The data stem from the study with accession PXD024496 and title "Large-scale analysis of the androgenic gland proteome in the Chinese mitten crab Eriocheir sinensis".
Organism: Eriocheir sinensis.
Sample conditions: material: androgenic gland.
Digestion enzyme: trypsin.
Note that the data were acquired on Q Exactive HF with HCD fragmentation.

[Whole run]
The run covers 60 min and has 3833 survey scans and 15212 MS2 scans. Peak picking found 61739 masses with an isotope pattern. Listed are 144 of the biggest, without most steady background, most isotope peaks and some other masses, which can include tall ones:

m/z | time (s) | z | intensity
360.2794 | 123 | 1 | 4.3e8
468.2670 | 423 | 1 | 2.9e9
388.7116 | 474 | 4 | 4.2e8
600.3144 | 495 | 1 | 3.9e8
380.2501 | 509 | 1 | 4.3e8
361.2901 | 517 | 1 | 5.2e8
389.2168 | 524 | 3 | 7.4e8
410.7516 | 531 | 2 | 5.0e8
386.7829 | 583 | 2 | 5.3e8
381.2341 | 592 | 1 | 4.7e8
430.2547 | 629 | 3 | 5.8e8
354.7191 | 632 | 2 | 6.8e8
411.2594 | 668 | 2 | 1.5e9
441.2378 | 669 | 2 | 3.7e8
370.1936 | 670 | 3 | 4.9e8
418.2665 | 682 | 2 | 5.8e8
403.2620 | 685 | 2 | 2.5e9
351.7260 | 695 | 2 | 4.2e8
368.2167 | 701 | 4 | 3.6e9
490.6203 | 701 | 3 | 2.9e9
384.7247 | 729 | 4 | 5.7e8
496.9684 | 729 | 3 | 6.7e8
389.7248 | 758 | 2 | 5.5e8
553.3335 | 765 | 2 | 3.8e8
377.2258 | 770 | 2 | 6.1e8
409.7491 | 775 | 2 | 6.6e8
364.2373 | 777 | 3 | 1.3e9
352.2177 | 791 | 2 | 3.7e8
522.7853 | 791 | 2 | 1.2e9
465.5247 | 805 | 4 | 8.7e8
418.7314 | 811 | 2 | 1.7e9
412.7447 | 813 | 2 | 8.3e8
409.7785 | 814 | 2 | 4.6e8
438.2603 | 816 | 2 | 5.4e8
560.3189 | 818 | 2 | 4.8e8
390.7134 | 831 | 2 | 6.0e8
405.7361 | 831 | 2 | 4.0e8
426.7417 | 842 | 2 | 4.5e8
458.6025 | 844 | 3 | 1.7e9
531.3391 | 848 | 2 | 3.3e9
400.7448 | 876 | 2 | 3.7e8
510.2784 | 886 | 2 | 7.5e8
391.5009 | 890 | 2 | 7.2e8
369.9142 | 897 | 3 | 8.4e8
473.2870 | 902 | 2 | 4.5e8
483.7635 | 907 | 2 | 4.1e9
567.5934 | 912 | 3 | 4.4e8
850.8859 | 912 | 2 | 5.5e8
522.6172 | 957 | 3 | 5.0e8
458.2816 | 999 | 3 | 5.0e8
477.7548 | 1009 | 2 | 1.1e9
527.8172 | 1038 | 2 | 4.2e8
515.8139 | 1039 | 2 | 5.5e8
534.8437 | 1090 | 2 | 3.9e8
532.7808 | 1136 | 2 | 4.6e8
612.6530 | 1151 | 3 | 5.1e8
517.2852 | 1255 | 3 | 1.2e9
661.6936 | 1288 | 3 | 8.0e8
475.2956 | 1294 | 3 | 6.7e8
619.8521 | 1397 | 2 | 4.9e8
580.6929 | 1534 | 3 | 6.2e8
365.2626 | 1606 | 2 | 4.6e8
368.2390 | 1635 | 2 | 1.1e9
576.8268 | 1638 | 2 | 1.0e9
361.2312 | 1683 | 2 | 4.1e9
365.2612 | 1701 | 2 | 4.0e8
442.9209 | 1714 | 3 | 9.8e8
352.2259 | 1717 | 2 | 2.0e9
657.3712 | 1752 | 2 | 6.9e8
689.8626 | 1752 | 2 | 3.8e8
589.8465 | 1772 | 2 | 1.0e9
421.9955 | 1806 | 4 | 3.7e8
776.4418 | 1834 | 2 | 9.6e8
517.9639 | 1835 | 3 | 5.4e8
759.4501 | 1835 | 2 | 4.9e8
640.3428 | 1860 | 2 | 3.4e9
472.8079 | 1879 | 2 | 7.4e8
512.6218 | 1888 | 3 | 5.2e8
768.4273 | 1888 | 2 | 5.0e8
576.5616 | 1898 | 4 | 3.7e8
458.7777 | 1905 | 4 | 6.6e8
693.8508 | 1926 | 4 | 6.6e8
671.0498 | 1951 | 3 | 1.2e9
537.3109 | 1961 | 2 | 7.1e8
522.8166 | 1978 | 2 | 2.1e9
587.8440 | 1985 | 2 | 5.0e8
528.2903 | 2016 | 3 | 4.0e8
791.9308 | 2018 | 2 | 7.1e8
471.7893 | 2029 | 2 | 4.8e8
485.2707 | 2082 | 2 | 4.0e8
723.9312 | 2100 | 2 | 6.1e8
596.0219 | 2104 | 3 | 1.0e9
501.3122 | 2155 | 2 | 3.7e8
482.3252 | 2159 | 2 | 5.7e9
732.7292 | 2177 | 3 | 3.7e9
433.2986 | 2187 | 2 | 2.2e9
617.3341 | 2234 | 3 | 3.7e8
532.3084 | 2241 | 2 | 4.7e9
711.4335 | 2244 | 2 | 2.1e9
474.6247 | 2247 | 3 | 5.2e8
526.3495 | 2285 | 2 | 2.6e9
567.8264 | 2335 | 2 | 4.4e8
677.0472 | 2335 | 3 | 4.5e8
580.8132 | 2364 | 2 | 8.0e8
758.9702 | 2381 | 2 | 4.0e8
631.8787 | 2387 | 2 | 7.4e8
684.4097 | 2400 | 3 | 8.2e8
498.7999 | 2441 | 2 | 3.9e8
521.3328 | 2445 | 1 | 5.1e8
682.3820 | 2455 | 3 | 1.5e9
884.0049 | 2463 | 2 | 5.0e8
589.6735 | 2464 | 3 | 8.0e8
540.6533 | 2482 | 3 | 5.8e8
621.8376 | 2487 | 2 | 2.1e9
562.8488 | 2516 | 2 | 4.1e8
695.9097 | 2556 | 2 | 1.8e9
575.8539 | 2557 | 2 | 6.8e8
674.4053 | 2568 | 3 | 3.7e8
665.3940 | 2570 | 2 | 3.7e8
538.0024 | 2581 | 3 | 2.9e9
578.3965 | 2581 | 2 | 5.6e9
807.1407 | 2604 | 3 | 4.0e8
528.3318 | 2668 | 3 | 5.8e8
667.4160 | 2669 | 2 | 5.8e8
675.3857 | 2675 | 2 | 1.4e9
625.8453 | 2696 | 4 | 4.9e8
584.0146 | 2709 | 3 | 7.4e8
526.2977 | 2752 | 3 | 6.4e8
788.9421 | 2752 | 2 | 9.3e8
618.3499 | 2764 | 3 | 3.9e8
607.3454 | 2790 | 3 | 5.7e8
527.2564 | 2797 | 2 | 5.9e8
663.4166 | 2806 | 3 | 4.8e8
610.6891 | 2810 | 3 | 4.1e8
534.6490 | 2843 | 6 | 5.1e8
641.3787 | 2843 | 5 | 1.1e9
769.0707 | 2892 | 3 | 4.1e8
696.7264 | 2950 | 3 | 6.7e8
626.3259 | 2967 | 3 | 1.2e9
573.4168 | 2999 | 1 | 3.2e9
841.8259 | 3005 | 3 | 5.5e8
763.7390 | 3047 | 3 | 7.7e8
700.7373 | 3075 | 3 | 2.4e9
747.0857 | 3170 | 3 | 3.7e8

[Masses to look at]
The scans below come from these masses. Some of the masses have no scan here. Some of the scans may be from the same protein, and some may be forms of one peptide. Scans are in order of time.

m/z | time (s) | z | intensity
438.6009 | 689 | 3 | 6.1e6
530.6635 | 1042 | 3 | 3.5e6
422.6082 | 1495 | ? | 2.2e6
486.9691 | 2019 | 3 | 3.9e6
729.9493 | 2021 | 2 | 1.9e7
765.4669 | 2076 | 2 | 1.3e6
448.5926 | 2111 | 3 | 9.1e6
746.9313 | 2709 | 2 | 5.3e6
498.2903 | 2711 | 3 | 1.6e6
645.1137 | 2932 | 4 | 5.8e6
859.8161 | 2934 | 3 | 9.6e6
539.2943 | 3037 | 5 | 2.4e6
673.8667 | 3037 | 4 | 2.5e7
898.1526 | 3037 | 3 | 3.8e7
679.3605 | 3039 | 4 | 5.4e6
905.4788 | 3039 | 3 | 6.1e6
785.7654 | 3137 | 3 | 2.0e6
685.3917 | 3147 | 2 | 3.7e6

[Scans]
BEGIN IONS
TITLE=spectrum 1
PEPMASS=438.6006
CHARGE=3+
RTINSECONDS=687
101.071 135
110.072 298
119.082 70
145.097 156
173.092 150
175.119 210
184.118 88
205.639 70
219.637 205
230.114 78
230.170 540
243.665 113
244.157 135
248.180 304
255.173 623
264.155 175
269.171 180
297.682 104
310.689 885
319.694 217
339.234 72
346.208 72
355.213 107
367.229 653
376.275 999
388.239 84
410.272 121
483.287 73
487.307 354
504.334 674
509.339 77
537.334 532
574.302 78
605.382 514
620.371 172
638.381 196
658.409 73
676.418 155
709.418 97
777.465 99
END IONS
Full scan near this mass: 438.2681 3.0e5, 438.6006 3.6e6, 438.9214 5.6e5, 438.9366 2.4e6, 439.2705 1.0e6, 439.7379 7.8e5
Suggested sequence: [TMT6plex]-HAVTATQK[TMT6plex]
Chance of being right: 0.99
Ions assigned: y(1) (376.275) | y(2) (504.334) | y(3) (605.382) | y(4) (676.418) | y(5) (777.465) | b(1) (367.229) | b(1)^2 (184.118) | b(2)^2 (219.637) | b(3) (537.334) | b(3)^2 (269.171) | b(4) (638.381) | b(4)^2 (319.694) | b(5) (709.418) | b(5)^2 (355.213) | y(2)-NH3 (487.307) | y(2)-NH3^2 (244.157) | y(4)-H2O (658.409) | b(4)-H2O (620.371) | b(4)-H2O^2 (310.689) | b(5)-H2O^2 (346.208) | a(1) (339.234) | a(2) (410.272) | a(3) (509.339) | int. TA-CO (145.097) | int. TA (173.092) | int. TQ (230.114) | Imm-Q (101.071) | Imm-H (110.072) | whole tag (230.170)

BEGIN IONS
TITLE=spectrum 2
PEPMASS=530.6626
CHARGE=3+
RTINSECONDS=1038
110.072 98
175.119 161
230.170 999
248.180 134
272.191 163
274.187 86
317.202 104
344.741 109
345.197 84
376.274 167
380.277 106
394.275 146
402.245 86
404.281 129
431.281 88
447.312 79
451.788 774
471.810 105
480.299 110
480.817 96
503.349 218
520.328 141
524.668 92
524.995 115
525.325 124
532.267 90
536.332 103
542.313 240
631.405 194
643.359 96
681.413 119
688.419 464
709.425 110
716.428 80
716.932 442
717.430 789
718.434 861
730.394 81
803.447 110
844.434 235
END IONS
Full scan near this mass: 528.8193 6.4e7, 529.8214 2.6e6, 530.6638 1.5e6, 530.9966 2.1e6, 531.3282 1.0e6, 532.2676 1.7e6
Suggested sequence: [TMT6plex]-K[TMT6plex]TVDGPSAK[TMT6plex]
Chance of being right: 0.99
Ions assigned: y(1) (376.274) | y(2) (447.312) | y(5) (688.419) | y(6) (803.447) | b(2)^2 (344.741) | b(3)^2 (394.275) | b(4)^2 (451.788) | b(5)^2 (480.299) | prec-H2O^3 (524.668) | prec-NH3^3 (524.995) | whole tag (230.170) | prec-NH3^3+i (525.325)

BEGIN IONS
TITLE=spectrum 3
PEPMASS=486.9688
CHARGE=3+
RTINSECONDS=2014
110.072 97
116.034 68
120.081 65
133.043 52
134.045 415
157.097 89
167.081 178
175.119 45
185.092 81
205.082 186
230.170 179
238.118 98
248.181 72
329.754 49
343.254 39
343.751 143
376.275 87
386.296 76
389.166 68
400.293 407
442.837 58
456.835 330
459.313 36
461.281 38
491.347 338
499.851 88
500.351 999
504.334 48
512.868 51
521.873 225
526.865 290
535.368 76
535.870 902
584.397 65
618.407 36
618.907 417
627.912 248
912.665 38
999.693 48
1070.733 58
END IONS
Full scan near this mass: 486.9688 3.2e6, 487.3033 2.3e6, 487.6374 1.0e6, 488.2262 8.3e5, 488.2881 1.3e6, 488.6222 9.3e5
Suggested sequence: [TMT6plex]-K[TMT6plex]VIISAPSAD
Chance of being right: 0.99
Ions assigned: y(1) (134.045) | y(2) (205.082) | y(4) (389.166) | b(2)^2 (343.751) | b(3)^2 (400.293) | b(4) (912.665) | b(4)^2 (456.835) | b(5) (999.693) | b(5)^2 (500.351) | b(6) (1070.733) | b(6)^2 (535.870) | b(7)^2 (584.397) | b(8)^2 (627.912) | y(1)-H2O (116.034) | b(5)-H2O^2 (491.347) | b(6)-H2O^2 (526.865) | b(8)-H2O^2 (618.907) | int. PS-CO (157.097) | int. PS-H2O (167.081) | int. PS (185.092) | whole tag (230.170)

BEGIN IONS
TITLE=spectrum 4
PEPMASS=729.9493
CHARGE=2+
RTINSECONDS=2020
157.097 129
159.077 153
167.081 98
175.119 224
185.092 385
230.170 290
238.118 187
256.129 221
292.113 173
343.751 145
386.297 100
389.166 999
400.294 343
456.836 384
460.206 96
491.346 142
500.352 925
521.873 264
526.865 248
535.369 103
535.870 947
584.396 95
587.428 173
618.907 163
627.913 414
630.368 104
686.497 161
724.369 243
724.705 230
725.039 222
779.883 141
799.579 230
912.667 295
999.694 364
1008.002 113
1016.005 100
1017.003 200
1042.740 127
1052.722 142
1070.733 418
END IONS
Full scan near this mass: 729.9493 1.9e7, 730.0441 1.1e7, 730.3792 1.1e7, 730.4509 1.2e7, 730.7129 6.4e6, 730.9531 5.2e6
Same neutral mass as scan 3, in a different charge state and at about the same time. The peaks in common include that scan's b(4), b(5), b(5)^2, b(6), b(6)^2, b(7)^2, b(8)^2 and y(4).
Suggested sequence: [TMT6plex]-K[TMT6plex]VIISAPSAD
Chance of being right: 0.99
Ions assigned: y(3) (292.113) | y(4) (389.166) | y(5) (460.206) | b(1) (587.428) | b(2) (686.497) | b(3) (799.579) | b(4) (912.667) | b(5) (999.694) | b(5)^2 (500.352) | b(6) (1070.733) | b(6)^2 (535.870) | b(7)^2 (584.396) | b(8)^2 (627.913) | b(5)-H2O^2 (491.346) | b(6)-H2O (1052.722) | b(6)-H2O^2 (526.865) | b(8)-H2O^2 (618.907) | a(6) (1042.740) | int. PS-CO (157.097) | int. SA (159.077) | int. PS-H2O (167.081) | int. PS (185.092) | int. SAP-H2O (238.118) | int. SAP (256.129) | whole tag (230.170)

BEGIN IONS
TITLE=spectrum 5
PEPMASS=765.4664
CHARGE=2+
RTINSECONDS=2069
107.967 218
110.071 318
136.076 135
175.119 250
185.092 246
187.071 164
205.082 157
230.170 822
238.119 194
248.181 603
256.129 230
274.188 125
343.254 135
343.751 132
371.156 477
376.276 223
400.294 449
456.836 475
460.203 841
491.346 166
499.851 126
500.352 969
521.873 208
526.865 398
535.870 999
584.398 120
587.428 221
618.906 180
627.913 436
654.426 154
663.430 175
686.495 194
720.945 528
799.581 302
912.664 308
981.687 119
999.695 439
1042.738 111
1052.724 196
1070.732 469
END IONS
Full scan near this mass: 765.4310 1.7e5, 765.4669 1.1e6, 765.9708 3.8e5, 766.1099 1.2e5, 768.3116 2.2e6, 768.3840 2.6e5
Compared with scan 3, this peptide measures about 71.03 Da heavier. Recurring here: that scan's b(4), b(5), b(5)^2, b(6), b(6)^2, b(7)^2 and b(8)^2. Shifted by that mass: scan 3's y(1) to 205.082 (y(2) here), y(4) to 460.203 (y(5) here).
Suggested sequence: [TMT6plex]-K[TMT6plex]VIISAPSADA
Chance of being right: 0.99
Ions assigned: y(2) (205.082) | y(5) (460.203) | b(1) (587.428) | b(2) (686.495) | b(3) (799.581) | b(4) (912.664) | b(5) (999.695) | b(5)^2 (500.352) | b(6) (1070.732) | b(6)^2 (535.870) | b(7)^2 (584.398) | b(8)^2 (627.913) | b(9)^2 (663.430) | b(10)^2 (720.945) | y(2)-H2O (187.071) | b(5)-H2O (981.687) | b(5)-H2O^2 (491.346) | b(6)-H2O (1052.724) | b(6)-H2O^2 (526.865) | b(8)-H2O^2 (618.906) | b(9)-H2O^2 (654.426) | a(6) (1042.738) | int. PS (185.092) | int. SAP-H2O (238.119) | int. SAP (256.129) | int. PSAD (371.156) | whole tag (230.170)

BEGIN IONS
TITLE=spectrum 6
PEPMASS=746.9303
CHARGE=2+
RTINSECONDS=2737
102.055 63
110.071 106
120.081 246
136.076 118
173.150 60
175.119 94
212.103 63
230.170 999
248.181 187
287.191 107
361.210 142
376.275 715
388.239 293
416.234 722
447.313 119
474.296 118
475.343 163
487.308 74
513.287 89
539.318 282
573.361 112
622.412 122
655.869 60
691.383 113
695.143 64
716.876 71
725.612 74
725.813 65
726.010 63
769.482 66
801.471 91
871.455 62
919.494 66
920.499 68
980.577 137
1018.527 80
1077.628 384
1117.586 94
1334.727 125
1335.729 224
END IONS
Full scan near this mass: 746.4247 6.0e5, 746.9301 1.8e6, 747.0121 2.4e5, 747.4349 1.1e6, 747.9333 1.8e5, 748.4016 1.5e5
Suggested sequence: [TMT6plex]-MLVLDEADK[TMT6plex] picked at isotope +1
Chance of being right: 0.99
Ions assigned: y(1) (376.275) | y(4) (691.383) | y(6) (919.494) | b(1) (361.210) | b(2) (474.296) | b(3) (573.361) | b(5) (801.471) | Imm-E (102.055) | whole tag (230.170) | y(6)+i (920.499)

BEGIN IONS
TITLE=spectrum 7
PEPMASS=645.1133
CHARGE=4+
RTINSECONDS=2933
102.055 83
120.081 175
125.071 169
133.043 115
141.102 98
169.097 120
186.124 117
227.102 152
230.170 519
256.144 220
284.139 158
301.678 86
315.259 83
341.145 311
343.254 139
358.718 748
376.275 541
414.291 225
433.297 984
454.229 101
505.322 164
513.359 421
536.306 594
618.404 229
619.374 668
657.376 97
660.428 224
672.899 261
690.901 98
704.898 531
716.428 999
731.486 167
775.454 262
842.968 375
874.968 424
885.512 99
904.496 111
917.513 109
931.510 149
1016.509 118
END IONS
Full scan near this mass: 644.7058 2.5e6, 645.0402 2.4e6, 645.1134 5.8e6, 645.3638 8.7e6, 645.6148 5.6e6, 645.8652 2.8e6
Suggested sequence: [TMT6plex]-IAVFN[Deamidated]EM[Oxidation]K[TMT6plex]PENIPWGK[TMT6plex]
Chance of being right: 0.99
Ions assigned: y(1) (376.275) | y(2) (433.297) | y(3) (619.374) | y(4) (716.428) | y(4)^2 (358.718) | b(1) (343.254) | b(2) (414.291) | b(3) (513.359) | b(4) (660.428) | b(5) (775.454) | b(6) (904.496) | b(8)^2 (704.898) | b(11)^2 (874.968) | b(12)^2 (931.510) | y(3)-NH3^2 (301.678) | a(1) (315.259) | int. PE (227.102) | int. PW-CO (256.144) | int. PW (284.139) | int. PEN (341.145) | int. PENI (454.229) | Imm-E (102.055) | Imm-F (120.081) | whole tag (230.170)

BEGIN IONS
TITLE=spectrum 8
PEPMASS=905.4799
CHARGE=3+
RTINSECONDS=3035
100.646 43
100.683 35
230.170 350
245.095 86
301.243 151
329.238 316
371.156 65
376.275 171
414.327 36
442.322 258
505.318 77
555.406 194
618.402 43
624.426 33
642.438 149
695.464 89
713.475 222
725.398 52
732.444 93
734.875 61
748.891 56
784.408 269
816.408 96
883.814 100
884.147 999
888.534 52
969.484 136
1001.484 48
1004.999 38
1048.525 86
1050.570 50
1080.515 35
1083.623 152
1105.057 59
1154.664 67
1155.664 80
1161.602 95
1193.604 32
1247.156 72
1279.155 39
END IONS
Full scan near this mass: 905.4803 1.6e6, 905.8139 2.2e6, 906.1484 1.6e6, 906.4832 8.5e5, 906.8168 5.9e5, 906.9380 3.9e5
Suggested sequence: no reliable match

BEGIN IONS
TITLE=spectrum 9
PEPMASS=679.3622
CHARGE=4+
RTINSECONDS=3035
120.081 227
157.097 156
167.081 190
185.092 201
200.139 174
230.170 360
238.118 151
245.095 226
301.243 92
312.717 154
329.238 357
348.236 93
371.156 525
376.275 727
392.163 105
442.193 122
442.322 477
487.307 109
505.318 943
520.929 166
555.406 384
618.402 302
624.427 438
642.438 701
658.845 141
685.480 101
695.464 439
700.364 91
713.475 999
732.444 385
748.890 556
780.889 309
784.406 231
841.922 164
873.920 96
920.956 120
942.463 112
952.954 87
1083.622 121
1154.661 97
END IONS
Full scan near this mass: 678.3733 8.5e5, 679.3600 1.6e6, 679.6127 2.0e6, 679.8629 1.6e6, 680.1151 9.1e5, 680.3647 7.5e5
Suggested sequence: no confident match

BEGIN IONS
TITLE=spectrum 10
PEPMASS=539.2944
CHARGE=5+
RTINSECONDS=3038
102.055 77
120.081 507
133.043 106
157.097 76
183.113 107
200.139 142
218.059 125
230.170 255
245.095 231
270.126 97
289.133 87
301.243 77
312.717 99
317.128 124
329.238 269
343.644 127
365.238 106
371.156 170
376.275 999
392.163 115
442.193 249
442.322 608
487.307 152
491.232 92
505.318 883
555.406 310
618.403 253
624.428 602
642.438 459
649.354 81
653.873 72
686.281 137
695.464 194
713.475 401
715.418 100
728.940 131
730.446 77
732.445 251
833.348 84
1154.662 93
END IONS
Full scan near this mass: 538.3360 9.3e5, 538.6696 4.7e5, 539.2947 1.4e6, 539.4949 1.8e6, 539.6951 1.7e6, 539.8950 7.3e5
Suggested sequence: [TMT6plex]-VIISAPSADAPM[Oxidation]FVC[Carbamidomethyl]GVNLEK[TMT6plex]
Chance of being right: 0.98
Ions assigned: y(1) (376.275) | y(2) (505.318) | y(3) (618.403) | y(4) (732.445) | b(1) (329.238) | b(2) (442.322) | b(3) (555.406) | b(4) (642.438) | b(5) (713.475) | b(10) (1154.662) | y(2)-H2O (487.307) | y(4)-NH3 (715.418) | b(4)-H2O (624.428) | b(5)-H2O (695.464) | a(1) (301.243) | int. GV (157.097) | int. C[Carbamidomethyl]G (218.059) | int. PM[Oxidation] (245.095) | int. VC[Carbamidomethyl]G (317.128) | int. PSAD (371.156) | int. PM[Oxidation]F (392.163) | int. PSADA (442.193) | int. PM[Oxidation]FV (491.232) | Imm-E (102.055) | Imm-F (120.081) | Imm-C(cam) (133.043) | whole tag (230.170)

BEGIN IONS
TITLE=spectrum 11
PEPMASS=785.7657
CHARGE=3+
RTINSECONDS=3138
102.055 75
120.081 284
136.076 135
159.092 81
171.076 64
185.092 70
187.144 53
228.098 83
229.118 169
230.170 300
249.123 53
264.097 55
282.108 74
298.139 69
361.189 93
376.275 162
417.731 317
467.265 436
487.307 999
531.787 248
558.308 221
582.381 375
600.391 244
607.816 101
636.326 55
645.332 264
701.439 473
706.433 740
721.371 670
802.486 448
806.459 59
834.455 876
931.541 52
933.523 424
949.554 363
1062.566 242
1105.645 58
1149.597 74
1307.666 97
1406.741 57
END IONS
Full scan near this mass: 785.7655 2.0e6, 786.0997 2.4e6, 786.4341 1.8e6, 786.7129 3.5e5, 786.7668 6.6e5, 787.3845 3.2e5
Suggested sequence: [TMT6plex]-AGAEYIVESTGVFTTIE[Dehydrated]K[TMT6plex]
Chance of being right: 0.90
Ions assigned: y(1) (376.275) | y(2) (487.307) | y(3) (600.391) | y(4) (701.439) | y(5) (802.486) | y(6) (949.554) | y(8) (1105.645) | b(4) (558.308) | b(5) (721.371) | b(6) (834.455) | b(7) (933.523) | b(8) (1062.566) | b(9) (1149.597) | b(11) (1307.666) | b(12) (1406.741) | y(3)-H2O (582.381) | y(6)-H2O (931.541) | a(6) (806.459) | int. VE (229.118) | int. FT (249.123) | Imm-E (102.055) | Imm-F (120.081) | Imm-Y (136.076) | whole tag (230.170)

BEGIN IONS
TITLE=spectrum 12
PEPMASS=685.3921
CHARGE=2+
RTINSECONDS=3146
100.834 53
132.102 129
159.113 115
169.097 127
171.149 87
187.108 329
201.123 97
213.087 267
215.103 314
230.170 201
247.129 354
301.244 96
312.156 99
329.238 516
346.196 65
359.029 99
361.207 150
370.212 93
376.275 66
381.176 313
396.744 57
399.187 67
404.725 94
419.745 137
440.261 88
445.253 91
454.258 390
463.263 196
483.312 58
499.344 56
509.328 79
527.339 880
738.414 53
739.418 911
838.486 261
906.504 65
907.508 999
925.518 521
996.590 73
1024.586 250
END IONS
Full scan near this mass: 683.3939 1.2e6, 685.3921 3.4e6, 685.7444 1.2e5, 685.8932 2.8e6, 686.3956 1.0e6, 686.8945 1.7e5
Suggested sequence: [TMT6plex]-VPTPDVSVVDL
Chance of being right: 0.99
Ions assigned: y(1) (132.102) | y(2) (247.129) | y(3) (346.196) | b(1) (329.238) | b(3) (527.339) | b(5) (739.418) | b(6) (838.486) | b(7) (925.518) | b(8) (1024.586) | b(3)-H2O (509.328) | b(7)-H2O (907.508) | a(1) (301.244) | a(3) (499.344) | a(8) (996.590) | int. VS-CO (159.113) | int. VS-H2O (169.097) | int. VS (187.108) | int. PD (213.087) | int. DV (215.103) | int. PDV (312.156) | int. PDVS (399.187) | whole tag (230.170)

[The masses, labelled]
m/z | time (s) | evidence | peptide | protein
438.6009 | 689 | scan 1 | [TMT6plex]-HAVTATQK[TMT6plex] | Glyceraldehyde-3-phosphate dehydrogenase (D7RF64)
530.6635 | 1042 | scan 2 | [TMT6plex]-K[TMT6plex]TVDGPSAK[TMT6plex] | Glyceraldehyde-3-phosphate dehydrogenase (D7RF64)
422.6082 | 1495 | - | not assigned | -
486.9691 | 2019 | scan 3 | [TMT6plex]-K[TMT6plex]VIISAPSAD | Glyceraldehyde-3-phosphate dehydrogenase (D7RF64)
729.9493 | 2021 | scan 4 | [TMT6plex]-K[TMT6plex]VIISAPSAD | Glyceraldehyde-3-phosphate dehydrogenase (D7RF64)
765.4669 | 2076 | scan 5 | [TMT6plex]-K[TMT6plex]VIISAPSADA | Glyceraldehyde-3-phosphate dehydrogenase (D7RF64)
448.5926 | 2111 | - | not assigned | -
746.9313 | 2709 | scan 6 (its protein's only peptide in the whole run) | [TMT6plex]-MLVLDEADK[TMT6plex] picked at isotope +1 | RNA helicase (A0A0D3L497) (rests on one peptide)
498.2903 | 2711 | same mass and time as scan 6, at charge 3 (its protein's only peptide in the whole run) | [TMT6plex]-MLVLDEADK[TMT6plex] picked at isotope +1 | RNA helicase (A0A0D3L497) (rests on one peptide)
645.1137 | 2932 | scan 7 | [TMT6plex]-IAVFN[Deamidated]EM[Oxidation]K[TMT6plex]PENIPWGK[TMT6plex] | Glyceraldehyde-3-phosphate dehydrogenase (D7RF64)
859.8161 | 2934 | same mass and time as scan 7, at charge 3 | [TMT6plex]-IAVFN[Deamidated]EM[Oxidation]K[TMT6plex]PENIPWGK[TMT6plex] | Glyceraldehyde-3-phosphate dehydrogenase (D7RF64)
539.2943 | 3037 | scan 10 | [TMT6plex]-VIISAPSADAPM[Oxidation]FVC[Carbamidomethyl]GVNLEK[TMT6plex] | Glyceraldehyde-3-phosphate dehydrogenase (D7RF64)
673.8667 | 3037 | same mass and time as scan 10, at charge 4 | [TMT6plex]-VIISAPSADAPM[Oxidation]FVC[Carbamidomethyl]GVNLEK[TMT6plex] | Glyceraldehyde-3-phosphate dehydrogenase (D7RF64)
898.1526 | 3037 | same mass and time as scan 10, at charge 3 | [TMT6plex]-VIISAPSADAPM[Oxidation]FVC[Carbamidomethyl]GVNLEK[TMT6plex] | Glyceraldehyde-3-phosphate dehydrogenase (D7RF64)
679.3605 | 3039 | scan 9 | not assigned | -
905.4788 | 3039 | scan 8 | not assigned | -
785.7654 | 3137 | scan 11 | [TMT6plex]-AGAEYIVESTGVFTTIE[Dehydrated]K[TMT6plex] | Glyceraldehyde-3-phosphate dehydrogenase (D7RF64)
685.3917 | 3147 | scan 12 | [TMT6plex]-VPTPDVSVVDL | Glyceraldehyde-3-phosphate dehydrogenase (D7RF64)

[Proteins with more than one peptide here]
- Scans 1, 2, 3, 4, 5, 7, 10, 11 and 12: 8 peptides of Glyceraldehyde-3-phosphate dehydrogenase (D7RF64, Eriocheir sinensis). These scans cover residues 71-104, 115-136, 176-191 and 232-242 of its 333 residues.